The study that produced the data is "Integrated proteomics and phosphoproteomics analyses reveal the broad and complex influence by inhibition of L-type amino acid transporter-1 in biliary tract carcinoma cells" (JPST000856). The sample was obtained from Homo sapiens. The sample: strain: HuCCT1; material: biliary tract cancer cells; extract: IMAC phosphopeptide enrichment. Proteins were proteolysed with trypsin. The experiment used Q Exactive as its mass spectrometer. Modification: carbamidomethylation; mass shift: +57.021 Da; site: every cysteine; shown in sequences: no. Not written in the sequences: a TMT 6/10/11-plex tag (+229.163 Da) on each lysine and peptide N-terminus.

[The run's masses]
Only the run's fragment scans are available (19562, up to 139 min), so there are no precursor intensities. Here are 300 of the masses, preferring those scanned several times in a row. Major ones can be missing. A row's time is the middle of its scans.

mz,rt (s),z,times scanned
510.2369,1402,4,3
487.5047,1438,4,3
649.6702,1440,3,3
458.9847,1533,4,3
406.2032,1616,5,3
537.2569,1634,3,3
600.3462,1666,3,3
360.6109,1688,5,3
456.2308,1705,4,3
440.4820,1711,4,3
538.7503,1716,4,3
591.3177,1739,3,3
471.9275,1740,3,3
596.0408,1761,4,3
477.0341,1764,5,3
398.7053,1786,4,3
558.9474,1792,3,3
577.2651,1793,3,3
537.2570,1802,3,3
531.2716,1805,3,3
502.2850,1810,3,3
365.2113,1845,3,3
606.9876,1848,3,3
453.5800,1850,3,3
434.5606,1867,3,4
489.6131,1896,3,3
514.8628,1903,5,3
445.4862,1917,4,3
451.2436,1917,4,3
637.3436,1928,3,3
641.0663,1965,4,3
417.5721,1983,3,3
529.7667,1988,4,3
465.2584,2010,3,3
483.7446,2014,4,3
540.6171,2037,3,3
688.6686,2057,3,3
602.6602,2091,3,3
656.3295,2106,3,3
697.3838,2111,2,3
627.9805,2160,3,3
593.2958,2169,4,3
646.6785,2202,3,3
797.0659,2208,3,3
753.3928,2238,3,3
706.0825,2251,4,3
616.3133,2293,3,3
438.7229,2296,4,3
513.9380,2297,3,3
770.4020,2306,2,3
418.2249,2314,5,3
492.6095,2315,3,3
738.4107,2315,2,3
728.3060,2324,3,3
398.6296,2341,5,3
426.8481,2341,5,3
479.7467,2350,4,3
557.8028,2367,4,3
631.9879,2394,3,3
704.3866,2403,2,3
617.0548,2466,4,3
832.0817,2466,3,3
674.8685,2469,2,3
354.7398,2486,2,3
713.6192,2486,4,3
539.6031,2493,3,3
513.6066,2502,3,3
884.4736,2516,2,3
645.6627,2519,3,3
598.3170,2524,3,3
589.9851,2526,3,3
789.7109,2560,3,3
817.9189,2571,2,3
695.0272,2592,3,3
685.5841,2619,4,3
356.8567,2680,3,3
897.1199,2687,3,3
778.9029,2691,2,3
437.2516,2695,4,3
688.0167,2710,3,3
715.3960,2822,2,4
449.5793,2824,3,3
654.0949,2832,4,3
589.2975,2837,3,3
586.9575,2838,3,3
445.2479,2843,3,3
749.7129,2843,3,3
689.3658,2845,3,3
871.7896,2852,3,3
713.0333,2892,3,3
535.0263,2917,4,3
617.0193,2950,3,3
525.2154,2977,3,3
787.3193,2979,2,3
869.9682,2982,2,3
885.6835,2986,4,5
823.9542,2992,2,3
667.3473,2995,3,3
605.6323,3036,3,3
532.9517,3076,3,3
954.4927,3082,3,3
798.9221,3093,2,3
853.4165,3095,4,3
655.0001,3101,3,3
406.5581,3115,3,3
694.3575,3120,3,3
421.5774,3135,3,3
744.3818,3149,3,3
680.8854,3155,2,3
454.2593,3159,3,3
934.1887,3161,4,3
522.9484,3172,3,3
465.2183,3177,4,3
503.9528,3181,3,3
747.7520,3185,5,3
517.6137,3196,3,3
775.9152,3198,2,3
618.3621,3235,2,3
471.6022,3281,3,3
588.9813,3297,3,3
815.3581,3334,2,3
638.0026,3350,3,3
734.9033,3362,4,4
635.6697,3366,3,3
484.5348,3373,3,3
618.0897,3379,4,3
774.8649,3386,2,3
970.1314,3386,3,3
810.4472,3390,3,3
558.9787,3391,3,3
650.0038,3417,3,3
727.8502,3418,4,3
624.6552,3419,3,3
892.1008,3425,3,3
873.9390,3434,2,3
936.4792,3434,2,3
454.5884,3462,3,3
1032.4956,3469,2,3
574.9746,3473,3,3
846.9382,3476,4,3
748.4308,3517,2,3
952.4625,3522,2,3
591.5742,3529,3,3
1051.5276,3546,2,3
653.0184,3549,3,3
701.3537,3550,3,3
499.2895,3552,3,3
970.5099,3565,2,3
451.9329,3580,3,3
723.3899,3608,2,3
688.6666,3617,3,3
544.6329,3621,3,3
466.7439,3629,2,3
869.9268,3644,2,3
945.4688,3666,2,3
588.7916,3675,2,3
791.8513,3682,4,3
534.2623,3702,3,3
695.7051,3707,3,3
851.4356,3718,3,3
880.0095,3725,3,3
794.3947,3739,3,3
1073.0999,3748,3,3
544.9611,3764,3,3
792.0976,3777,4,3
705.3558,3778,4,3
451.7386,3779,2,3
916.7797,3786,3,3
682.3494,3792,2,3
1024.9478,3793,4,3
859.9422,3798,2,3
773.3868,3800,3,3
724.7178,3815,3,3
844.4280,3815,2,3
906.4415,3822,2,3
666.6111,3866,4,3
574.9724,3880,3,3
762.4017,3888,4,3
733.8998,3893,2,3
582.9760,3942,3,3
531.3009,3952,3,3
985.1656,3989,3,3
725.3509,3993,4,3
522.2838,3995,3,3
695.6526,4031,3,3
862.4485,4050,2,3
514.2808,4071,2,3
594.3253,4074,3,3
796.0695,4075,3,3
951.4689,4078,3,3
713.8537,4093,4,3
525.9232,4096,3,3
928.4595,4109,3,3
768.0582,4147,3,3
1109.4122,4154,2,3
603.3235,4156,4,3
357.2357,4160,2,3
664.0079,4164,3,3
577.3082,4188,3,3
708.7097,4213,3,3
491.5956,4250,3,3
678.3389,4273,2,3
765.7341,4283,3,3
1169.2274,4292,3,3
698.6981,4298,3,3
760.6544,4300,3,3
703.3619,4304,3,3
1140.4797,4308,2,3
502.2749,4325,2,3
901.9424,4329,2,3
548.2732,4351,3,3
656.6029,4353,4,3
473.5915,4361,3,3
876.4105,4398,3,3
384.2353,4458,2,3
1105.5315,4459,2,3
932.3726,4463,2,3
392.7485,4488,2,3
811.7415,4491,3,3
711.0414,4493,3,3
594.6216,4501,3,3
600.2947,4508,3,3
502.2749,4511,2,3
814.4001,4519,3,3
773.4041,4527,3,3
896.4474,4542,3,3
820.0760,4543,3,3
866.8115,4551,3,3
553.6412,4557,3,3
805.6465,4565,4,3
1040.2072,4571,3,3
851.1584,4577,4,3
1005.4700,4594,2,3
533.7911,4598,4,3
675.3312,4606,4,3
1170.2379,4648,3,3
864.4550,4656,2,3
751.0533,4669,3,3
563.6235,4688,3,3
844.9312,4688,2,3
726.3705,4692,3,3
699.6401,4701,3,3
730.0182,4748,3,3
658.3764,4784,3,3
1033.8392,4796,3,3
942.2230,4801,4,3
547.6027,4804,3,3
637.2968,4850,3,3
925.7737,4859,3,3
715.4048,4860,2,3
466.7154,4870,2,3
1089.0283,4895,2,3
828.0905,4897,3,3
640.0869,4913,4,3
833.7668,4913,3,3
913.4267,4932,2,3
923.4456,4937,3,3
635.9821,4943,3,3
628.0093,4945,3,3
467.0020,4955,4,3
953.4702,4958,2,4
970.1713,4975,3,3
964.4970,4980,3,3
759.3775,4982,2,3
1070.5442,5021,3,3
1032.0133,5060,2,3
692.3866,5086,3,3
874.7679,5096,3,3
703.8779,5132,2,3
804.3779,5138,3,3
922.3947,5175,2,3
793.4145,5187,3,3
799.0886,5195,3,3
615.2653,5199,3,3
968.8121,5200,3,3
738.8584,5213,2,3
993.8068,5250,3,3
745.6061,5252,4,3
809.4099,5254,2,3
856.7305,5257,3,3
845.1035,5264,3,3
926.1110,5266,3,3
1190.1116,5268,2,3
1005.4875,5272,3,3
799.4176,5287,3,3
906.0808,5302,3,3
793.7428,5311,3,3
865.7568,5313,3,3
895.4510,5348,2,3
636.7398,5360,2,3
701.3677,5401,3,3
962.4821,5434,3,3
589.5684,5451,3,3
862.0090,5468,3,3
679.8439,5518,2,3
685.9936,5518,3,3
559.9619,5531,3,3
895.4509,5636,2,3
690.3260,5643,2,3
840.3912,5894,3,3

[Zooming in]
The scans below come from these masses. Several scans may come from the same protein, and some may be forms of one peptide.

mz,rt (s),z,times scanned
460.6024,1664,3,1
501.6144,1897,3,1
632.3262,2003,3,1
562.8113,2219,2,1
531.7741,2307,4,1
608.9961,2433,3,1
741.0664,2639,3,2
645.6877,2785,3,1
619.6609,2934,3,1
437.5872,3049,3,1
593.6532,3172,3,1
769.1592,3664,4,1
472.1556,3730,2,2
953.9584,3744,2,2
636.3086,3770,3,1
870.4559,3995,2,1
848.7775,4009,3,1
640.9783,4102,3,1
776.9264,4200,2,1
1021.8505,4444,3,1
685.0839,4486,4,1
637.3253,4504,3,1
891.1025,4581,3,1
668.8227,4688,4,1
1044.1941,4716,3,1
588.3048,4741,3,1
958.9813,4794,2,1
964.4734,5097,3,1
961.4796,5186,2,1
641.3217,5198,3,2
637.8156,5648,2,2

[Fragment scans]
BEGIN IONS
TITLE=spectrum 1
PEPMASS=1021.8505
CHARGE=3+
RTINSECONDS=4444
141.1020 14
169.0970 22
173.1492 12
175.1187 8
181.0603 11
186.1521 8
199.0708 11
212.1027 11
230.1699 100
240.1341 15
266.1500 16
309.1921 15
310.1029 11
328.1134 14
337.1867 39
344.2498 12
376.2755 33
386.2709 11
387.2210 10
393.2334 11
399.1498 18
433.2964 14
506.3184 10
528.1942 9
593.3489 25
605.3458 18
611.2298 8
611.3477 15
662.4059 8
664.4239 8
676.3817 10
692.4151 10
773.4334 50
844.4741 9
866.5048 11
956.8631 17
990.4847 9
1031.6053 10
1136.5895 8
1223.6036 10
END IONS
Best hit: RSS[+79.9663]S[+79.9663]PAELDLKDDLQQTQGK (toss-up, 40%) or RS[+79.9663]SS[+79.9663]PAELDLKDDLQQTQGK (long shot, 35%) or RS[+79.9663]S[+79.9663]SPAELDLKDDLQQTQGK (long shot, 15%)
From: Ral GTPase-activating protein subunit alpha-2 (RALGAPA2, Q2PPJ7)
Explained peaks for the leading candidate: 230.1699 tag ion | 376.2755 y1 | 386.2709 b1 | 387.2210 y5-NH3++ | 433.2964 y2 | 662.4059 y4 | 773.4334 y5-NH3 | 866.5048 y11++ | 1031.6053 y7

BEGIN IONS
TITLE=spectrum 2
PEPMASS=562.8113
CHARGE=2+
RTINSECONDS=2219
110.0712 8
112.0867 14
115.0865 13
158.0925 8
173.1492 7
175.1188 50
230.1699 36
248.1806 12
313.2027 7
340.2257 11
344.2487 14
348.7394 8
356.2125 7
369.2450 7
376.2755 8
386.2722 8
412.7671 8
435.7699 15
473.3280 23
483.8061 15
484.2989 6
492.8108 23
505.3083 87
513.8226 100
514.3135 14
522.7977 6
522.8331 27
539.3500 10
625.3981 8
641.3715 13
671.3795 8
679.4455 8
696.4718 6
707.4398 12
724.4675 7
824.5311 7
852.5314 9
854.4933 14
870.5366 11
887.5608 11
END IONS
Best hit: RLGS[+79.9663]VQR (near certain, 99%)
From: RNA ligase 1 (RLIG1, Q8N999)
Explained peaks: 112.0867 Imm-R-NH3 | 158.0925 y1-NH3 | 175.1188 y1 | 230.1699 tag ion | 313.2027 b4-H3PO4++ | 386.2722 b1 | 513.8226 p-H3PO4++ | 539.3500 b3-NH3 | 625.3981 b4-H3PO4 | 641.3715 y6-H3PO4 | 724.4675 b5-H3PO4 | 852.5314 b6-H3PO4

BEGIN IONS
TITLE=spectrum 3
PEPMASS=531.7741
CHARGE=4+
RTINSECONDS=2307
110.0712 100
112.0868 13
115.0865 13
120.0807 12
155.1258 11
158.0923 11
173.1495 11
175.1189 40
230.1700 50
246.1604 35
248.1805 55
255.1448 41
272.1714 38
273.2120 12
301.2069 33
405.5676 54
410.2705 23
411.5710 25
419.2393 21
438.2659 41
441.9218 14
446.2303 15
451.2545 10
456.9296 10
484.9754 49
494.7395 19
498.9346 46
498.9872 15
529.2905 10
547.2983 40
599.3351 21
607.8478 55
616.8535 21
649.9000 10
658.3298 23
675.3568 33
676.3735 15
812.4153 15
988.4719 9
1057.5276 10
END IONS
Best hit: RKSGET[+79.9663]DHQQFPR (likely, 65%) or RKS[+79.9663]GETDHQQFPR (long shot, 35%)
From: Ankyrin repeat domain-containing protein 26 (ANKRD26, Q9UPS8)
Explained peaks for the leading candidate: 110.0712 Imm-H | 112.0868 Imm-R-NH3 | 120.0807 Imm-F | 158.0923 y1-NH3 | 175.1189 y1 | 230.1700 tag ion | 255.1448 y2-NH3 | 272.1714 y2 | 419.2393 y3 | 529.2905 y4-H2O | 547.2983 y4 | 607.8478 b7-H3PO4++ | 658.3298 y5-NH3 | 675.3568 y5 | 676.3735 b8-H3PO4++ | 812.4153 y6

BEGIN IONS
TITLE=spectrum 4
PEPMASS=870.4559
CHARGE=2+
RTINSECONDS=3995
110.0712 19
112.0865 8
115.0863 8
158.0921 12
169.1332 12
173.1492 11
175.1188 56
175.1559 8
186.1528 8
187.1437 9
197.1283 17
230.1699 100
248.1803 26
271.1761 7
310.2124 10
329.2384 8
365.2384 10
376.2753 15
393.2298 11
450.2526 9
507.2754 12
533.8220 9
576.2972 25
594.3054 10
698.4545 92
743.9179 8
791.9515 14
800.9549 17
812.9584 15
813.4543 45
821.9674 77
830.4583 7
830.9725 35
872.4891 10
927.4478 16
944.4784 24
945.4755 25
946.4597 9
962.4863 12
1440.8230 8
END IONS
Best hit: YGGS[+79.9663]PRDPVLTLR (near certain, 98%)
From: Ankyrin repeat and LEM domain-containing protein 2 (ANKLE2, Q86XL3)
Explained peaks: 112.0865 Imm-R-NH3 | 158.0921 y1-NH3 | 175.1188 y1 | 230.1699 tag ion | 271.1761 y2-NH3 | 310.2124 internal PVL | 365.2384 a1 | 393.2298 b1 | 450.2526 b2 | 507.2754 b3 | 533.8220 y9++ | 576.2972 b4-H3PO4 | 698.4545 y6 | 944.4784 b7-H3PO4 | 945.4755 b7-H3PO4 M+1

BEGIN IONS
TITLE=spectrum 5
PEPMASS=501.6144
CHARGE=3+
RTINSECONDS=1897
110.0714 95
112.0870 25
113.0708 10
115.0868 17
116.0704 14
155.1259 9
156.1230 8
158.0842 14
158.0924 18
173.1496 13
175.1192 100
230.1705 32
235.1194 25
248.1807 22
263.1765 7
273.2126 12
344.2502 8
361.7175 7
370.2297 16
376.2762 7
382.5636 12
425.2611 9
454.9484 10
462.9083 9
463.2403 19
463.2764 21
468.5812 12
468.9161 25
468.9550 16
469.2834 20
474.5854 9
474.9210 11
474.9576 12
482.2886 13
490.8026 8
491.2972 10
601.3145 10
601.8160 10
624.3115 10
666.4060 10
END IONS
Best hit: RRNT[+79.9663]LQLHR (very likely, 90%)
From: Large ribosomal subunit protein eL15 (RPL15, P61313)
Explained peaks: 110.0714 Imm-H | 112.0870 Imm-R-NH3 | 158.0924 y1-NH3 | 175.1192 y1 | 230.1705 tag ion | 263.1765 b2-NH3++ | 370.2297 b4-H3PO4++ | 425.2611 y3 | 468.9550 p-H3PO4+++ | 490.8026 b6-H3PO4++ | 666.4060 y5

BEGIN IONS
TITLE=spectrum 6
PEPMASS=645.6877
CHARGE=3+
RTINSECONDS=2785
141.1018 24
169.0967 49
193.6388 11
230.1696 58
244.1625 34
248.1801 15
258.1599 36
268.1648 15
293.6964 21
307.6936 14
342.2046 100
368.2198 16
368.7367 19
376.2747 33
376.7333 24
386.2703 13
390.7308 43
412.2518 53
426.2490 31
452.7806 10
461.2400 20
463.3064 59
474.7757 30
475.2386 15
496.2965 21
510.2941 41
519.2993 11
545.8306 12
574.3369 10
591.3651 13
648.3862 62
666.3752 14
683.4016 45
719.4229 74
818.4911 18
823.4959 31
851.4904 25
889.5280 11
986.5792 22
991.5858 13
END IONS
Best hit: REVS[+79.9663]PAPAVAGQSK (near certain, 99%)
From: Signal-induced proliferation-associated 1-like protein 3 (SIPA1L3, O60292)
Explained peaks: 141.1018 internal PA-CO | 169.0967 internal PA | 193.6388 b1++ | 230.1696 tag ion | 258.1599 b2++ | 268.1648 internal PAV | 307.6936 b3++ | 342.2046 b4-H3PO4++ | 376.2747 y1 | 386.2703 b1 | 390.7308 b5-H3PO4++ | 426.2490 b6-H3PO4++ | 463.3064 y2 | 474.7757 b7-H3PO4++ | 475.2386 b6++ | 510.2941 b8-H3PO4++ | 574.3369 y3-NH3 | 591.3651 y3 | 648.3862 y4 | 683.4016 b4-H3PO4 | 719.4229 y5 | 818.4911 y6 | 851.4904 b6-H3PO4 | 889.5280 y7 | 986.5792 y8

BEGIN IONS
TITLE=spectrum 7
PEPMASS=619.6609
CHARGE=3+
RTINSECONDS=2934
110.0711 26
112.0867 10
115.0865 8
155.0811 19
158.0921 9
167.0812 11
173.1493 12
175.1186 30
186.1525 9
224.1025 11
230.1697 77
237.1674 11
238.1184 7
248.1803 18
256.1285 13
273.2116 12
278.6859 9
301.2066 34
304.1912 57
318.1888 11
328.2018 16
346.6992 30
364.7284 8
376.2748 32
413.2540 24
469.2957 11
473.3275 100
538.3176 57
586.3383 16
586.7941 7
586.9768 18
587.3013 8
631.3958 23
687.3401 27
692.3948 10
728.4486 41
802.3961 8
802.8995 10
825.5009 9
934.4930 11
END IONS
Best hit: APAS[+79.9663]PGAGNPPGTPK (near certain, 99%)
From: Zinc finger protein 608 (ZNF608, Q9ULD9)
Explained peaks: 155.0811 internal PG | 230.1697 tag ion | 237.1674 y2++ | 238.1184 internal PGT-H2O | 256.1285 internal PGT | 273.2116 a1 | 278.6859 y3-H2O++ | 301.2066 b1 | 364.7284 y5++ | 376.2748 y1 | 413.2540 y6++ | 469.2957 b3 | 473.3275 y2 | 538.3176 b4-H3PO4 | 631.3958 y4 | 692.3948 b6-H3PO4 | 728.4486 y5 | 825.5009 y6 | 934.4930 b9-H3PO4

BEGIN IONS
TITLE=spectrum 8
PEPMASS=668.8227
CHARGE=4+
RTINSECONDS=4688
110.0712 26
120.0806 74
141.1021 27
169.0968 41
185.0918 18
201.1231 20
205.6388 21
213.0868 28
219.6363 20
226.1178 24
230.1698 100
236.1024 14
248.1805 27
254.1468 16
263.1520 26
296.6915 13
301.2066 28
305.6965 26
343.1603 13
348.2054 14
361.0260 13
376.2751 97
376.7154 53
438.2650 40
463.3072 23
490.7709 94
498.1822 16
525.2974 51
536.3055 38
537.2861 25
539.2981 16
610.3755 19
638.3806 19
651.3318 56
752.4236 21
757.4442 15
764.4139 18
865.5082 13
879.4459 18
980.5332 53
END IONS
Best hit: AHSLGGLDPAFT[+79.9663]STEDLN[+0.9840]CK (very likely, 90%)
From: Signal-induced proliferation-associated 1-like protein 3 (SIPA1L3, O60292)
Explained peaks: 110.0712 Imm-H | 120.0806 Imm-F | 141.1021 internal PA-CO | 169.0968 internal PA | 185.0918 internal DP-CO | 201.1231 internal SL | 213.0868 internal DP | 219.6363 b2++ | 230.1698 tag ion | 254.1468 b3-H2O++ | 263.1520 b3++ | 301.2066 b1 | 343.1603 internal GGLD | 348.2054 b5++ | 376.2751 y1 | 376.7154 b6++ | 438.2650 b2 | 490.7709 b8++ | 525.2974 b3 | 536.3055 y2 | 539.2981 b9++ | 638.3806 b4 | 651.3318 y3 | 752.4236 b6 | 764.4139 y4 | 865.5082 b7 | 879.4459 y5 | 980.5332 b8

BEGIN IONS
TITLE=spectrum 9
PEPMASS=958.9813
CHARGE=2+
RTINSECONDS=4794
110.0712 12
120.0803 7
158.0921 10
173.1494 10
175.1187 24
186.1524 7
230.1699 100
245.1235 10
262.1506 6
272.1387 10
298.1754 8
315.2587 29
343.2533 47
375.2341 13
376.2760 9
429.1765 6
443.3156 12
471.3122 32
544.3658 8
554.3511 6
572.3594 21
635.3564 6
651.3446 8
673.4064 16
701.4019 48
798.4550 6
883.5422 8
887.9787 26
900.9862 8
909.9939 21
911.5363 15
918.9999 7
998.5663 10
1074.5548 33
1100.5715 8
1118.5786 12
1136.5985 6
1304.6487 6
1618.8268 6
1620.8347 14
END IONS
Best hit: LQTEPLSTS[+79.9663]FEISR (likely, 65%) or LQTEPLST[+79.9663]SFEISR (long shot, 30%)
From: Kinesin-like protein KIF20B (KIF20B, Q96Q89)
Explained peaks for the leading candidate: 120.0803 Imm-F | 158.0921 y1-NH3 | 175.1187 y1 | 230.1699 tag ion | 245.1235 y2-NH3 | 262.1506 y2 | 298.1754 internal PLS | 315.2587 a1 | 343.2533 b1 | 375.2341 y3 | 443.3156 a2 | 471.3122 b2 | 544.3658 a3 | 554.3511 b3-H2O | 572.3594 b3 | 651.3446 y5 | 673.4064 a4 | 701.4019 b4 | 798.4550 b5 | 883.5422 a6 | 909.9939 p-H3PO4++ | 911.5363 b6 | 998.5663 b7 | 1118.5786 y10-H3PO4

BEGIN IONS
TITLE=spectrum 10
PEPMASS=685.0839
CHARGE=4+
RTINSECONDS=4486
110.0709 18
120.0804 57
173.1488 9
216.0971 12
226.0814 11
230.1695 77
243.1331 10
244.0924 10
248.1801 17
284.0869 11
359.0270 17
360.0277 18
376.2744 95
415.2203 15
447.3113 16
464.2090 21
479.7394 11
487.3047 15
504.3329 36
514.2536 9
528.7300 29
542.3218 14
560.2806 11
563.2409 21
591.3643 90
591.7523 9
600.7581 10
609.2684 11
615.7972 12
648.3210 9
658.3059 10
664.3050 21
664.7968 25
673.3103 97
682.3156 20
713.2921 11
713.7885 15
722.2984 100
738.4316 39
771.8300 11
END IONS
Best hit: RSS[+79.9663]SAEESGQDVLENTFSQK (long shot, 35%) or RSSS[+79.9663]AEESGQDVLENTFSQK (long shot, 35%) or RS[+79.9663]SSAEESGQDVLENTFSQK (long shot, 25%)
From: Golgin subfamily B member 1 (GOLGB1, Q14789)
Explained peaks for the leading candidate: 120.0804 Imm-F | 216.0971 internal NT | 230.1695 tag ion | 243.1331 internal LE | 244.0924 internal QD | 376.2744 y1 | 415.2203 b6-H3PO4++ | 464.2090 b6++ | 479.7394 b7-H3PO4++ | 487.3047 y2-NH3 | 504.3329 y2 | 528.7300 b7++ | 542.3218 b3-H3PO4 | 563.2409 b8-H2O++ | 591.3643 y3 | 591.7523 b9-H2O++ | 600.7581 b9++ | 615.7972 b10-H3PO4++ | 673.3103 b11-H3PO4++ | 713.2921 b11-H2O++ | 713.7885 b11-NH3++ | 722.2984 b11++ | 738.4316 y4 | 771.8300 b12++

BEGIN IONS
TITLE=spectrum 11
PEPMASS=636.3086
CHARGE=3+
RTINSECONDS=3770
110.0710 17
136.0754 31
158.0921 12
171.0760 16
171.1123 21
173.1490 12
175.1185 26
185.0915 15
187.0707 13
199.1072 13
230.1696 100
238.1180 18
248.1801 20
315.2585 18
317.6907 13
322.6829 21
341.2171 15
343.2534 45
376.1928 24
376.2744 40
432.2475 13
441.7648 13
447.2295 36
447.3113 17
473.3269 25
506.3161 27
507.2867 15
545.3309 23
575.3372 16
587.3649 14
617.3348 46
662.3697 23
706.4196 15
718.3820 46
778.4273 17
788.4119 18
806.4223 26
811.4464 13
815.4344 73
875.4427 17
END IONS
Best hit: LYS[+79.9663]SGSSTPTGLAGGSR (likely, 65%) or LYSS[+79.9663]GSSTPTGLAGGSR (long shot, 10%) or LYSSGSST[+79.9663]PTGLAGGSR (long shot, 10%) or LYSSGS[+79.9663]STPTGLAGGSR (long shot, 5%)
From: Signal-induced proliferation-associated 1-like protein 3 (SIPA1L3, O60292)
Explained peaks for the leading candidate: 136.0754 Imm-Y | 158.0921 y1-NH3 | 171.1123 internal GL | 175.1185 y1 | 199.1072 internal TP | 230.1696 tag ion | 315.2585 a1 | 343.2534 b1 | 376.1928 y4 | 447.2295 y5 | 506.3161 b2 | 575.3372 b3-H3PO4 | 617.3348 y7 | 662.3697 b4-H3PO4 | 718.3820 y8 | 806.4223 b6-H3PO4 | 815.4344 y9

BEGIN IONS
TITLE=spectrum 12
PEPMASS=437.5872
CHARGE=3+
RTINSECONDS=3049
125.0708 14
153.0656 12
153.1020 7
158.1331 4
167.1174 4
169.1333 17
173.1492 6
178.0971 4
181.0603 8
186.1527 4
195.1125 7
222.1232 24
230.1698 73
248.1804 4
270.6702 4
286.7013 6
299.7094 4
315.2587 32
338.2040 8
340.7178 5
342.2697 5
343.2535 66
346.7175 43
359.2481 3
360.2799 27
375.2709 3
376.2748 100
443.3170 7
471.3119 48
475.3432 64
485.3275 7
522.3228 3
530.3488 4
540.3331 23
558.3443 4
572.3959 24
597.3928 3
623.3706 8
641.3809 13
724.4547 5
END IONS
Best hit: IQST[+79.9663]PVK (very likely, 85%) or IQS[+79.9663]TPVK (long shot, 10%)
From: Ras-related protein Rab-1A (RAB1A, P62820)
Explained peaks for the leading candidate: 230.1698 tag ion | 286.7013 y3++ | 315.2587 a1 | 343.2535 b1 | 359.2481 y1-NH3 | 376.2748 y1 | 443.3170 a2 | 471.3119 b2 | 475.3432 y2 | 530.3488 a3 | 540.3331 b3-H2O | 558.3443 b3 | 572.3959 y3 | 641.3809 b4-H3PO4

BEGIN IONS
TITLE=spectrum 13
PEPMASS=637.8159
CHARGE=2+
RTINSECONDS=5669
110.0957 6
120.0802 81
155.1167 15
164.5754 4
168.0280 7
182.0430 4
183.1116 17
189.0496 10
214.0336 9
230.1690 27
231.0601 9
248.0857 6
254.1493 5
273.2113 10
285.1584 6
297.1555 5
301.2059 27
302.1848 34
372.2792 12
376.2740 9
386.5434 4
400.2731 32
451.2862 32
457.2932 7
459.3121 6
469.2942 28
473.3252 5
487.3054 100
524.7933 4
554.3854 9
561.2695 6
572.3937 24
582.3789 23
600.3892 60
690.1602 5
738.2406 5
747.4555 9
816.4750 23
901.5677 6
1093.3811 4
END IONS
Best hit: AVSLFS[+79.9663]LND (near certain, 99%)
From: Signal-induced proliferation-associated 1-like protein 3 (SIPA1L3, O60292)
Explained peaks: 120.0802 Imm-F | 230.1690 tag ion | 231.0601 y2-NH3 | 248.0857 y2 | 273.2113 a1 | 301.2059 b1 | 372.2792 a2 | 400.2731 b2 | 459.3121 a3 | 469.2942 b3-H2O | 487.3054 b3 | 572.3937 a4 | 582.3789 b4-H2O | 600.3892 b4 | 747.4555 b5 | 816.4750 b6-H3PO4

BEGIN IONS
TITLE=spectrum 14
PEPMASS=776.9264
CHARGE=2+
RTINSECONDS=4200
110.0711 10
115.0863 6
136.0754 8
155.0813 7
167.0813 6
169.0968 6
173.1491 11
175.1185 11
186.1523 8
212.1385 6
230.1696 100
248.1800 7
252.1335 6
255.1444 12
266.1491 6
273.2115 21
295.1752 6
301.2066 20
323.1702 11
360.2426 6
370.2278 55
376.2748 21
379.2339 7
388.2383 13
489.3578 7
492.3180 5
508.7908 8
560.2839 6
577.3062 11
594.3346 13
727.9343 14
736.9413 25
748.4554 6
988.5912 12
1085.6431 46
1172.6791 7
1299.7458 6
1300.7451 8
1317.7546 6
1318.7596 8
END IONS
Best hit: AS[+79.9663]PPALLPGPAPR (near certain, 99%)
From: Ankyrin repeat domain-containing protein SOWAHB (SOWAHB, A6NEL2)
Explained peaks: 175.1185 y1 | 230.1696 tag ion | 252.1335 internal PGP | 255.1444 y2-NH3 | 266.1491 internal PPA | 273.2115 a1 | 301.2066 b1 | 323.1702 internal PGPA | 370.2278 b2-H3PO4 | 379.2339 internal PPAL | 492.3180 internal PPALL | 577.3062 y6-NH3 | 594.3346 y6 | 727.9343 p-H3PO4++ | 748.4554 b6-H3PO4 | 988.5912 y10 | 1085.6431 y11

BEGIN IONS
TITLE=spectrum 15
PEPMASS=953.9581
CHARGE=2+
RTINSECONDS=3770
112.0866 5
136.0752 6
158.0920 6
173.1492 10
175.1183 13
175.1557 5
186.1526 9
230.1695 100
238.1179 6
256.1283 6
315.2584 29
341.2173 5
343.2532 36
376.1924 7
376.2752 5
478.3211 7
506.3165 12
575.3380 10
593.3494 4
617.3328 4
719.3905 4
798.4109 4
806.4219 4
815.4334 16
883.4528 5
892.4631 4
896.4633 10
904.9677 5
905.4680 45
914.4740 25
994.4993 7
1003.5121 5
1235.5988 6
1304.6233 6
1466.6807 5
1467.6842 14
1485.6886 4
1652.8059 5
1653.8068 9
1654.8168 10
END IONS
Best hit: LYSS[+79.9663]GSSTPTGLAGGSR (toss-up, 50%) or LYSSGS[+79.9663]STPTGLAGGSR (toss-up, 40%) or LYS[+79.9663]SGSSTPTGLAGGSR (long shot, 5%)
From: Signal-induced proliferation-associated 1-like protein 3 (SIPA1L3, O60292)
Explained peaks for the leading candidate: 112.0866 Imm-R-NH3 | 136.0752 Imm-Y | 158.0920 y1-NH3 | 175.1183 y1 | 230.1695 tag ion | 238.1179 internal PTG-H2O | 256.1283 internal PTG | 315.2584 a1 | 343.2532 b1 | 376.1924 y4 | 478.3211 a2 | 506.3165 b2 | 575.3380 b3-H2O | 593.3494 b3 | 617.3328 y7 | 719.3905 b5-H3PO4 | 798.4109 y9-NH3 | 806.4219 b6-H3PO4 | 815.4334 y9 | 904.9677 p-H3PO4++ | 994.4993 b8-H3PO4 | 1003.5121 y11 | 1466.6807 y16-H3PO4

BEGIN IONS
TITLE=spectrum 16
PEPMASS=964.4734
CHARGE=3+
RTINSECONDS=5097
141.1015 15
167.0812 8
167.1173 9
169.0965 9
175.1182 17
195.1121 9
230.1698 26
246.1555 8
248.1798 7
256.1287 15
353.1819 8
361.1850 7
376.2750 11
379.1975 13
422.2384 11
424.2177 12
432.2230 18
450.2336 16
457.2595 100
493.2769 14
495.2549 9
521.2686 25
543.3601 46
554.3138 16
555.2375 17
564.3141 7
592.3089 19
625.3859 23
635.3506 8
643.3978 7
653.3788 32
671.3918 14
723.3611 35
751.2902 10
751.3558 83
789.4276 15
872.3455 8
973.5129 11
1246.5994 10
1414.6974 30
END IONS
Best hit: SGT[+79.9663]PVPPPSAAAAPASGEM[+15.9949]TMDALLAR (likely, 75%) or S[+79.9663]GTPVPPPSAAAAPASGEM[+15.9949]TMDALLAR (long shot, 15%)
From: Ankyrin repeat and LEM domain-containing protein 2 (ANKLE2, Q86XL3)
Explained peaks for the leading candidate: 141.1015 internal AP-CO | 167.1173 internal PP-CO | 169.0965 internal AP | 175.1182 y1 | 195.1121 internal PP | 230.1698 tag ion | 246.1555 y2 | 256.1287 internal PSA | 353.1819 internal PPSA | 379.1975 internal PPPS | 424.2177 internal PPSAA | 450.2336 internal PPPSA | 457.2595 b3-H3PO4 | 495.2549 internal PPSAAA | 521.2686 internal PPPSAA | 543.3601 y5 | 554.3138 b4-H3PO4 | 555.2375 b3 | 653.3788 b5-H3PO4 | 723.3611 a5 | 751.3558 b5 | 789.4276 y7 | 973.5129 y9-CH4SO | 1246.5994 y12-CH4SO | 1414.6974 y14-CH4SO

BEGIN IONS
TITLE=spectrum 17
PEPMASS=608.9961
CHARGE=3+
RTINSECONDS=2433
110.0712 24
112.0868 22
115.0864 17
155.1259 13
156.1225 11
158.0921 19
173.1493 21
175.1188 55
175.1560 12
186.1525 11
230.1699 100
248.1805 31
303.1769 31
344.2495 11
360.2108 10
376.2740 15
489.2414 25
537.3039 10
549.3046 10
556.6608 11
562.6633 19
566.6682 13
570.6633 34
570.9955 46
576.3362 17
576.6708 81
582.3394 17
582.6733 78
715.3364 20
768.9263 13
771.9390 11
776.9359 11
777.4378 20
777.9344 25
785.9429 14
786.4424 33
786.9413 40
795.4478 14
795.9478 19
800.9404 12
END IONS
Best hit: LRS[+79.9663]SKPEGEAGR (toss-up, 40%) or LRSS[+79.9663]KPEGEAGR (long shot, 30%) or something else (long shot, 30%)
From: Signal-induced proliferation-associated 1-like protein 3 (SIPA1L3, O60292), if the peptide is right
Explained peaks for the leading candidate: 112.0868 Imm-R-NH3 | 158.0921 y1-NH3 | 175.1188 y1 | 230.1699 tag ion | 303.1769 y3 | 489.2414 y5 | 576.3362 p-H3PO4+++ | 715.3364 y7 | 776.9359 b11-H3PO4++

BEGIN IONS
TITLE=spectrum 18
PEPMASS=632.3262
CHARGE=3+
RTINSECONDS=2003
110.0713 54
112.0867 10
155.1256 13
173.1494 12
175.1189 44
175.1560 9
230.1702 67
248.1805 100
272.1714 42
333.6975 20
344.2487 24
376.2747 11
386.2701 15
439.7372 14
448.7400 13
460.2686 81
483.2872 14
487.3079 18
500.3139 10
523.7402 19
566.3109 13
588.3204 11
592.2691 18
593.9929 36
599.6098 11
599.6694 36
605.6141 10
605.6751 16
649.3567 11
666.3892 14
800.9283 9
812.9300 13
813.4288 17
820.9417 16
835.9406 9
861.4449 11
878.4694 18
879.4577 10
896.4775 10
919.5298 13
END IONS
Best hit: RNPS[+79.9663]PDHSYKR (very likely, 95%)
From: U2 small nuclear ribonucleoprotein auxiliary factor 35 kDa subunit-related protein 2 (ZRSR2, Q15696)
Explained peaks: 110.0713 Imm-H | 112.0867 Imm-R-NH3 | 175.1189 y1 | 230.1702 tag ion | 333.6975 b4-H3PO4++ | 386.2701 b1 | 439.7372 b6-H3PO4++ | 460.2686 y5++ | 483.2872 b2-NH3 | 500.3139 b2 | 566.3109 y7++ | 599.6694 p-H3PO4+++ | 666.3892 b4-H3PO4 | 878.4694 b6-H3PO4 | 919.5298 y5

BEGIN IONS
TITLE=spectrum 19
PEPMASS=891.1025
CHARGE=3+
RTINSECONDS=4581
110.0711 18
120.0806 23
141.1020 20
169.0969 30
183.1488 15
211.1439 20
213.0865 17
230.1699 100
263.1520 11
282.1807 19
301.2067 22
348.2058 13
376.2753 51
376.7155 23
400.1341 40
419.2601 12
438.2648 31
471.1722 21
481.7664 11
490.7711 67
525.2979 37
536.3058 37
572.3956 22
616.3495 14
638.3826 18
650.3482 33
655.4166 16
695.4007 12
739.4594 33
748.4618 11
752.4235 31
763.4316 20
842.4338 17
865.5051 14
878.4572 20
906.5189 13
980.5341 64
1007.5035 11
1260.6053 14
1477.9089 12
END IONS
Best hit: AHSLGGLDPAFTS[+79.9663]TEDLNCK (toss-up, 40%) or AHSLGGLDPAFT[+79.9663]STEDLNCK (long shot, 35%) or AHSLGGLDPAFTST[+79.9663]EDLNCK (long shot, 25%)
From: Signal-induced proliferation-associated 1-like protein 3 (SIPA1L3, O60292)
Explained peaks for the leading candidate: 110.0711 Imm-H | 120.0806 Imm-F | 141.1020 internal PA-CO | 169.0969 internal PA | 213.0865 internal DP | 230.1699 tag ion | 263.1520 b3++ | 301.2067 b1 | 348.2058 b5++ | 376.2753 y1 | 376.7155 b6++ | 438.2648 b2 | 481.7664 b8-H2O++ | 490.7711 b8++ | 525.2979 b3 | 536.3058 y2 | 638.3826 b4 | 650.3482 y3 | 695.4007 b5 | 752.4235 b6 | 763.4316 y4 | 865.5051 b7 | 878.4572 y5 | 980.5341 b8 | 1007.5035 y6

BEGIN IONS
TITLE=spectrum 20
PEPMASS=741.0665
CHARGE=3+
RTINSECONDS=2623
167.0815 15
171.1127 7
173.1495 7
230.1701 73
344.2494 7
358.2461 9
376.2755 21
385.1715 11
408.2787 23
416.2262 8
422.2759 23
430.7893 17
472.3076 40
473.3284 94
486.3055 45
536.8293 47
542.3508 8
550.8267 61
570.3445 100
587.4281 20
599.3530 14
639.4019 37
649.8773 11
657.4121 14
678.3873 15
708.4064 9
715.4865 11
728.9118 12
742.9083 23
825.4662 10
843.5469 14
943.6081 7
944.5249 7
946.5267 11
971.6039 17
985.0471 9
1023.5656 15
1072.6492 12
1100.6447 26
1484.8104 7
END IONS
Best hit: KQQQEPTGEPS[+79.9663]PK (near certain, 99%)
From: High mobility group protein HMGI-C (HMGA2, P52926)
Explained peaks: 230.1701 tag ion | 358.2461 b2++ | 376.2755 y1 | 385.1715 internal EPTG | 422.2759 b3++ | 473.3284 y2 | 486.3055 b4++ | 542.3508 y3-H3PO4 | 550.8267 b5++ | 587.4281 b1 | 599.3530 b6++ | 639.4019 y4-H3PO4 | 649.8773 b7++ | 678.3873 b8++ | 708.4064 p-H3PO4+++ | 715.4865 b2 | 742.9083 b9++ | 825.4662 y6-H3PO4 | 843.5469 b3 | 943.6081 a4 | 971.6039 b4 | 1023.5656 y8-H3PO4 | 1072.6492 a5 | 1100.6447 b5 | 1484.8104 b9

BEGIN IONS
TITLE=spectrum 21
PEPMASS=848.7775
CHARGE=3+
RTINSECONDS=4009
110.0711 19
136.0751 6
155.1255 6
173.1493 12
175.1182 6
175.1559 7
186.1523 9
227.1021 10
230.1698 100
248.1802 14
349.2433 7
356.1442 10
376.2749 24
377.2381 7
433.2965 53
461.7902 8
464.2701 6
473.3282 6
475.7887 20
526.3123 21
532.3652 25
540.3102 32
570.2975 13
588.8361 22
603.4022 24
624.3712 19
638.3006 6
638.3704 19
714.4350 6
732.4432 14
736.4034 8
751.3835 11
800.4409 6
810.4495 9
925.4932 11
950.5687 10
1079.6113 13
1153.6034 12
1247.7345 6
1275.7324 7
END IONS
Best hit: FSKEEPVSS[+79.9663]GPEEAVGK (toss-up, 55%) or FSKEEPVS[+79.9663]SGPEEAVGK (toss-up, 40%)
From: Nucleolar protein 56 (NOP56, O00567)
Explained peaks for the leading candidate: 227.1021 internal EP | 230.1698 tag ion | 349.2433 a1 | 356.1442 internal EEP | 376.2749 y1 | 377.2381 b1 | 433.2965 y2 | 464.2701 b2 | 475.7887 b4++ | 532.3652 y3 | 540.3102 b5++ | 588.8361 b6++ | 603.4022 y4 | 638.3704 b7++ | 714.4350 y5-H2O | 732.4432 y5 | 950.5687 b4 | 1079.6113 b5 | 1247.7345 a7 | 1275.7324 b7

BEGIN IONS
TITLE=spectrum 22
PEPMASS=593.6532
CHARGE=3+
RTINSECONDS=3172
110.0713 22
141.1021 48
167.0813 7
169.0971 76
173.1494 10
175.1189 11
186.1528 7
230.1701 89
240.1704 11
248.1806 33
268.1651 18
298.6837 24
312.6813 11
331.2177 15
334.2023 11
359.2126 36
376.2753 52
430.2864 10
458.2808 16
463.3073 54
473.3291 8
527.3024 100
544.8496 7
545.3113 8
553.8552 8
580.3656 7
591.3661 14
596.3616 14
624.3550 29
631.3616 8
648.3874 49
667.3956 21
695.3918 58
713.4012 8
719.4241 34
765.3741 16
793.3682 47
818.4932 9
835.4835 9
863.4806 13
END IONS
Relative to scan 6, this peptide measures about 156.10 Da lighter. The peaks in common include that scan's y1, y2, y3, y4, y5 and y6.
Best hit: EVS[+79.9663]PAPAVAGQSK (near certain, 99%)
From: Signal-induced proliferation-associated 1-like protein 3 (SIPA1L3, O60292)
Explained peaks: 141.1021 internal PA-CO | 169.0971 internal PA | 230.1701 tag ion | 268.1651 internal PAV | 331.2177 a1 | 359.2126 b1 | 376.2753 y1 | 430.2864 a2 | 458.2808 b2 | 463.3073 y2 | 527.3024 b3-H3PO4 | 591.3661 y3 | 624.3550 b4-H3PO4 | 631.3616 y4-NH3 | 648.3874 y4 | 695.3918 b5-H3PO4 | 719.4241 y5 | 765.3741 a5 | 793.3682 b5 | 818.4932 y6 | 863.4806 b7-H3PO4

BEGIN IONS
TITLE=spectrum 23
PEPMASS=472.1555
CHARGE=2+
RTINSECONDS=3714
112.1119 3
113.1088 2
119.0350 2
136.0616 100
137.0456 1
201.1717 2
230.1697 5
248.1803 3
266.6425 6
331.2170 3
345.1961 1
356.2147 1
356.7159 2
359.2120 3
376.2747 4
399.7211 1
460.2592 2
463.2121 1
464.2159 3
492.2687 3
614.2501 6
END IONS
Best hit: not identified

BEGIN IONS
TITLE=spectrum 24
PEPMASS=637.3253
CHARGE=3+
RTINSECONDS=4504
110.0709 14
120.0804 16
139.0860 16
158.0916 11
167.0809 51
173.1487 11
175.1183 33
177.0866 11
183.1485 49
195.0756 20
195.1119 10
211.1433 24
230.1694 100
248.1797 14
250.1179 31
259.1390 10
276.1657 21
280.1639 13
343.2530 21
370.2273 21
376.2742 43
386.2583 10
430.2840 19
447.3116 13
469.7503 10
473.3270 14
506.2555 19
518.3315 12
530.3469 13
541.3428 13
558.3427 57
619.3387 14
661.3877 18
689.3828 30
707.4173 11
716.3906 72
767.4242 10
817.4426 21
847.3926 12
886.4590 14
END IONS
Best hit: LSQMQS[+79.9663]PIPLTETR (near certain, 99%)
From: Cytoplasmic tRNA 2-thiolation protein 2 (CTU2, Q2VPK5)
Explained peaks: 158.0916 y1-NH3 | 175.1183 y1 | 230.1694 tag ion | 259.1390 y2-NH3 | 276.1657 y2 | 343.2530 b1 | 430.2840 b2 | 506.2555 y4 | 530.3469 a3 | 558.3427 b3 | 619.3387 y5 | 661.3877 a4 | 689.3828 b4 | 716.3906 y6 | 817.4426 b5 | 886.4590 b6-H3PO4

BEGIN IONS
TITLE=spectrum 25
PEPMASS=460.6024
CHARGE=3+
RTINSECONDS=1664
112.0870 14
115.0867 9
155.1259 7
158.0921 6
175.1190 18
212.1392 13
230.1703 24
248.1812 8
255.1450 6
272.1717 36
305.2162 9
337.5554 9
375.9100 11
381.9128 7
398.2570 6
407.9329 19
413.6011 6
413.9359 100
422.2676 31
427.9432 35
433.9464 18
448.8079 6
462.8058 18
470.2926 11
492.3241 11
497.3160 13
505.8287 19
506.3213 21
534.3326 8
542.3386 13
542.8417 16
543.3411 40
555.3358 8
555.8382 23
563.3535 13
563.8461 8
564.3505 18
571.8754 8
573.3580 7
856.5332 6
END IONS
Best hit: TRPKS[+79.9663]PR (near certain, 99%)
From: U2 snRNP-associated SURP motif-containing protein (U2SURP, O15042)
Explained peaks: 112.0870 Imm-R-NH3 | 158.0921 y1-NH3 | 175.1190 y1 | 230.1703 tag ion | 255.1450 y2-NH3 | 272.1717 y2 | 398.2570 y5-H3PO4++ | 427.9432 p-H3PO4+++ | 462.8058 b4-NH3++ | 470.2926 b2-NH3 | 505.8287 b5-H3PO4++

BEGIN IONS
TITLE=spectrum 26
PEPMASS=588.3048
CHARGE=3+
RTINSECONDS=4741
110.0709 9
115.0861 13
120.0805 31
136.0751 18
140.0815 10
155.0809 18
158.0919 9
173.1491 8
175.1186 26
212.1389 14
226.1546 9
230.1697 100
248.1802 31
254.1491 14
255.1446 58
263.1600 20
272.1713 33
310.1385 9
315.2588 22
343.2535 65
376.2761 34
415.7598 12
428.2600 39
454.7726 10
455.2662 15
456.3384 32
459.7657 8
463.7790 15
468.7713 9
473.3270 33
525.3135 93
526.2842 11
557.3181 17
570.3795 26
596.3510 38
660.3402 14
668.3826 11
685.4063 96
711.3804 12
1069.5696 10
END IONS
Best hit: ILNDLS[+79.9663]SDAPGVPR (toss-up, 60%) or ILNDLSS[+79.9663]DAPGVPR (toss-up, 40%)
From: Cyclic AMP-responsive element-binding protein 1 (CREB1, P16220)
Explained peaks for the leading candidate: 155.0809 internal PG | 158.0919 y1-NH3 | 175.1186 y1 | 230.1697 tag ion | 254.1491 internal PGV | 255.1446 y2-NH3 | 263.1600 y5++ | 272.1713 y2 | 315.2588 a1 | 343.2535 b1 | 428.2600 y4 | 456.3384 b2 | 525.3135 y5 | 570.3795 b3 | 596.3510 y6 | 668.3826 b4-NH3 | 685.4063 b4 | 711.3804 y7 | 1069.5696 b8-H3PO4

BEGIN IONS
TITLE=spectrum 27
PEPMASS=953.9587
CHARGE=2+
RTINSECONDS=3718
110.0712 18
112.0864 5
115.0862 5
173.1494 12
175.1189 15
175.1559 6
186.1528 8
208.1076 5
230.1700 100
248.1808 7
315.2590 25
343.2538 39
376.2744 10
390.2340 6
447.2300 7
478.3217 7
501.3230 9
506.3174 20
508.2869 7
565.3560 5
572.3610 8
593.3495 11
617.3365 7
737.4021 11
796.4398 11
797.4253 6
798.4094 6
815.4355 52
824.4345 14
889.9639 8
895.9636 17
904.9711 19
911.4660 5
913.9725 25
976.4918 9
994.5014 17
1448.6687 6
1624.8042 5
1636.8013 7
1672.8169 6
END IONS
Best hit: LYSSGSST[+79.9663]PTGLAGGSR (near certain, 98%)
From: Signal-induced proliferation-associated 1-like protein 3 (SIPA1L3, O60292)
Explained peaks: 112.0864 Imm-R-NH3 | 175.1189 y1 | 230.1700 tag ion | 315.2590 a1 | 343.2538 b1 | 447.2300 y5 | 478.3217 a2 | 506.3174 b2 | 565.3560 a3 | 593.3495 b3 | 617.3365 y7 | 737.4021 b5 | 796.4398 a6 | 797.4253 y9-H2O | 798.4094 y9-NH3 | 815.4355 y9 | 824.4345 b6 | 904.9711 p-H3PO4++ | 911.4660 b7 | 994.5014 b8-H3PO4

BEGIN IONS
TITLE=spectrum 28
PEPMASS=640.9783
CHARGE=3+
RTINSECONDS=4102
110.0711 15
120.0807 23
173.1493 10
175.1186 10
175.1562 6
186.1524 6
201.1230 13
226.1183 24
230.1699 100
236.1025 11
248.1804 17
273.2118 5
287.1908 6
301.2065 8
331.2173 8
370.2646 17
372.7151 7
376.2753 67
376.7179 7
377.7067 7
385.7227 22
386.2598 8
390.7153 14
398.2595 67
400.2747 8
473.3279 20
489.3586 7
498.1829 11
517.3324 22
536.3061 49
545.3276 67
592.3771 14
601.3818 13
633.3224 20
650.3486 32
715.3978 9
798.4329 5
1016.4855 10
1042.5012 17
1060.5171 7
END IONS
Best hit: PAFTS[+79.9663]TEDLNCK (toss-up, 55%) or PAFT[+79.9663]STEDLNCK (long shot, 25%) or PAFTST[+79.9663]EDLNCK (long shot, 20%)
From: Signal-induced proliferation-associated 1-like protein 3 (SIPA1L3, O60292)
Explained peaks for the leading candidate: 120.0807 Imm-F | 230.1699 tag ion | 370.2646 a2 | 376.2753 y1 | 398.2595 b2 | 517.3324 a3 | 536.3061 y2 | 545.3276 b3 | 633.3224 y3-NH3 | 650.3486 y3 | 715.3978 b5-H3PO4 | 1060.5171 b8-H3PO4

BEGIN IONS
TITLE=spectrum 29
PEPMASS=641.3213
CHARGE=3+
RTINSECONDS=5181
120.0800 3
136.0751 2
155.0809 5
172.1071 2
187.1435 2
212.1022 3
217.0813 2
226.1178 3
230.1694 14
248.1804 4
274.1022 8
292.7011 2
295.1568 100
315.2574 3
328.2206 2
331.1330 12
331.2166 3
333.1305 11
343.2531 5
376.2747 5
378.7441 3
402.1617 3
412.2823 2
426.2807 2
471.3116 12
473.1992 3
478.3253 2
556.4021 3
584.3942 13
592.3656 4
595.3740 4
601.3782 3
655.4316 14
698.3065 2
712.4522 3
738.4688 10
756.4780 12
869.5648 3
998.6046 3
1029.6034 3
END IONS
Best hit: LQLATLEAGPGAAGAGS[+79.9663]E (near certain, 99%)
From: Transmembrane protein 238 (TMEM238, C9JI98)
Explained peaks: 212.1022 internal GPG | 217.0813 y2-H3PO4 | 226.1178 internal AGP | 230.1694 tag ion | 274.1022 y3-H3PO4 | 315.2574 a1 | 343.2531 b1 | 402.1617 y5-H3PO4 | 471.3116 b2 | 473.1992 y6-H3PO4 | 556.4021 a3 | 584.3942 b3 | 655.4316 b4 | 698.3065 y9-H3PO4 | 738.4688 b5-H2O | 756.4780 b5 | 869.5648 b6 | 998.6046 b7

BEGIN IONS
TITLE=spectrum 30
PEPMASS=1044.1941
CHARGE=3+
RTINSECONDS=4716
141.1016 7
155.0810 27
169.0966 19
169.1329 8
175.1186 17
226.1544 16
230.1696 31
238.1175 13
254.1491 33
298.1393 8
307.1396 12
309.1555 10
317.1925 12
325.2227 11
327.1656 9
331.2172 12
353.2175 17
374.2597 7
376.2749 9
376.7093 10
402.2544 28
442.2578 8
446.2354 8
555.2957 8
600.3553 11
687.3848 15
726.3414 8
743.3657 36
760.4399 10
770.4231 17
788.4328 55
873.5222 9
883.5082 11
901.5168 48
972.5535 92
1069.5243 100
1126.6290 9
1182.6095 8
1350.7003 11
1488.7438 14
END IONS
Best hit: TAPTSTIAPGVVMASS[+79.9663]PALPTQPAEEAAR (likely, 75%) or TAPTSTIAPGVVMAS[+79.9663]SPALPTQPAEEAAR (long shot, 20%)
From: Cyclic AMP-responsive element-binding protein 1 (CREB1, P16220)
Explained peaks for the leading candidate: 141.1016 internal AP-CO | 155.0810 internal PG | 169.0966 internal AP | 175.1186 y1 | 230.1696 tag ion | 254.1491 internal PGV | 298.1393 internal PAE | 309.1555 internal PTQ-H2O | 317.1925 y3 | 327.1656 internal PTQ | 331.2172 b1 | 353.2175 internal PGVV | 374.2597 a2 | 402.2544 b2 | 446.2354 y4 | 555.2957 internal PGVVMA | 600.3553 b4 | 687.3848 b5 | 726.3414 y7-NH3 | 743.3657 y7 | 760.4399 a6 | 770.4231 b6-H2O | 788.4328 b6 | 873.5222 a7 | 883.5082 b7-H2O | 901.5168 b7 | 972.5535 b8 | 1069.5243 y10 | 1126.6290 b10 | 1182.6095 y11 | 1350.7003 y13

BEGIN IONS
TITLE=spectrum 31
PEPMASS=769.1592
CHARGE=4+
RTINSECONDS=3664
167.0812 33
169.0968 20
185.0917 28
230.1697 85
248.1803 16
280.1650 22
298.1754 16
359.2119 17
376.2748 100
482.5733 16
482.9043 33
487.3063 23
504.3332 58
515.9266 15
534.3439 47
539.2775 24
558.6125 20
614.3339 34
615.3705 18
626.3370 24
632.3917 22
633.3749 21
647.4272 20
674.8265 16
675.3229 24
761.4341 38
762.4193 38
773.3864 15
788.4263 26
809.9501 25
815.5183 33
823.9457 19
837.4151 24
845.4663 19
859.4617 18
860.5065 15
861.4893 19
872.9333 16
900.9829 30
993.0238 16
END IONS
Best hit: unassigned

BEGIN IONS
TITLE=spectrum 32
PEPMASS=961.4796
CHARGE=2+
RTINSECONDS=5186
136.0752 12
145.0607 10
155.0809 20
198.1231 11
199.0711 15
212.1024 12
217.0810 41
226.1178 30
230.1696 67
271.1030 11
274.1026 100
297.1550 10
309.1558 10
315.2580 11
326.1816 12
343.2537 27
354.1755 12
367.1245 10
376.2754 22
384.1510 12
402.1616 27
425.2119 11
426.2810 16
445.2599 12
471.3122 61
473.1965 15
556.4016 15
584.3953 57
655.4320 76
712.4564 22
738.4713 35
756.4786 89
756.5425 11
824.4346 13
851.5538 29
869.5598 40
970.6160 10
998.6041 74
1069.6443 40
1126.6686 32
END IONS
The same neutral mass as scan 29, at another charge and at about the same time. Recurring here: that scan's b1, b2, b3, b4, b5, b6 and b7.
Best hit: LQLATLEAGPGAAGAGS[+79.9663]E (near certain, 99%)
From: Transmembrane protein 238 (TMEM238, C9JI98)
Explained peaks: 155.0809 internal GP | 212.1024 internal GPG | 217.0810 y2-H3PO4 | 226.1178 internal AGP | 230.1696 tag ion | 274.1026 y3-H3PO4 | 297.1550 internal PGAA | 315.2580 a1 | 343.2537 b1 | 354.1755 internal PGAAG | 402.1616 y5-H3PO4 | 425.2119 internal PGAAGA | 471.3122 b2 | 473.1965 y6-H3PO4 | 556.4016 a3 | 584.3953 b3 | 655.4320 b4 | 738.4713 b5-H2O | 756.4786 b5 | 851.5538 b6-H2O | 869.5598 b6 | 970.6160 a7 | 998.6041 b7 | 1069.6443 b8 | 1126.6686 b9

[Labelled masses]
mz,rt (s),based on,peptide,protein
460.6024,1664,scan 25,TRPKS[+79.9663]PR,U2SURP
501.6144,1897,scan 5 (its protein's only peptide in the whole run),RRNT[+79.9663]LQLHR,RPL15 (rests on one peptide)
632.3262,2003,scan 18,RNPS[+79.9663]PDHSYKR,ZRSR2
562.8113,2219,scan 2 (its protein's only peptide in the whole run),RLGS[+79.9663]VQR,RLIG1 (rests on one peptide)
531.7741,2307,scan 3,RKSGET[+79.9663]DHQQFPR (site uncertain),ANKRD26
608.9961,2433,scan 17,LRS[+79.9663]SKPEGEAGR (only a guess),"SIPA1L3, if the peptide is right"
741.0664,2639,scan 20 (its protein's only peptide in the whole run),KQQQEPTGEPS[+79.9663]PK,HMGA2 (rests on one peptide)
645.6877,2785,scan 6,REVS[+79.9663]PAPAVAGQSK,SIPA1L3
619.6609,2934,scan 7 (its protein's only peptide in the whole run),APAS[+79.9663]PGAGNPPGTPK,ZNF608 (rests on one peptide)
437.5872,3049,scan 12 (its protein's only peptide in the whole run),IQST[+79.9663]PVK (site uncertain),RAB1A (rests on one peptide)
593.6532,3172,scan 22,EVS[+79.9663]PAPAVAGQSK,SIPA1L3
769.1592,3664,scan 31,unknown,-
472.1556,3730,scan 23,unknown,-
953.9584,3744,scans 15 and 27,LYSSGSST[+79.9663]PTGLAGGSR,SIPA1L3
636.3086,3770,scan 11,LYS[+79.9663]SGSSTPTGLAGGSR (site uncertain),SIPA1L3
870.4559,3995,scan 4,YGGS[+79.9663]PRDPVLTLR,ANKLE2
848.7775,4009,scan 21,FSKEEPVSS[+79.9663]GPEEAVGK (site uncertain),NOP56
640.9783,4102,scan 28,PAFTS[+79.9663]TEDLNCK (site uncertain),SIPA1L3
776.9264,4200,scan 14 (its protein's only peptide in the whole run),AS[+79.9663]PPALLPGPAPR,SOWAHB (rests on one peptide)
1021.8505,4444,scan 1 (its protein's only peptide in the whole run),RSS[+79.9663]S[+79.9663]PAELDLKDDLQQTQGK (site uncertain),RALGAPA2 (rests on one peptide)
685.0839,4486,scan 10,RSS[+79.9663]SAEESGQDVLENTFSQK (site uncertain),GOLGB1
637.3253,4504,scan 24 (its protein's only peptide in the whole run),LSQMQS[+79.9663]PIPLTETR,CTU2 (rests on one peptide)
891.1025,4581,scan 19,AHSLGGLDPAFTS[+79.9663]TEDLNCK (site uncertain),SIPA1L3
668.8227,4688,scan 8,AHSLGGLDPAFT[+79.9663]STEDLN[+0.9840]CK,SIPA1L3
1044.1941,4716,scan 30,TAPTSTIAPGVVMASS[+79.9663]PALPTQPAEEAAR (site uncertain),CREB1
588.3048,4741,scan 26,ILNDLS[+79.9663]SDAPGVPR (site uncertain),CREB1
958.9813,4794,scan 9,LQTEPLSTS[+79.9663]FEISR (site uncertain),KIF20B
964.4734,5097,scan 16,SGT[+79.9663]PVPPPSAAAAPASGEM[+15.9949]TMDALLAR (site uncertain),ANKLE2
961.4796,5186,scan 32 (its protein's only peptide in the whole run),LQLATLEAGPGAAGAGS[+79.9663]E,TMEM238 (rests on one peptide)
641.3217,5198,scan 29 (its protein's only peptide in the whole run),LQLATLEAGPGAAGAGS[+79.9663]E,TMEM238 (rests on one peptide)
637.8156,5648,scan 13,AVSLFS[+79.9663]LND,SIPA1L3

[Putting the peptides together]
- Scans 4 and 16: 2 peptides of Ankyrin repeat and LEM domain-containing protein 2 (ANKLE2, Q86XL3). These scans cover residues 45-71 and 509-521 of its 938 residues.
- Scans 6, 8, 11, 13, 15, 19, 22, 27 and 28: 6 peptides of Signal-induced proliferation-associated 1-like protein 3 (SIPA1L3, O60292). These scans cover residues 389-408, 1361-1374, 1380-1396 and 1665-1673 of its 1781 residues. Scan 17 may belong here too.
- Scans 26 and 30: 2 peptides of Cyclic AMP-responsive element-binding protein 1 (CREB1, P16220). These scans cover residues 123-136 and 242-270 of its 327 residues.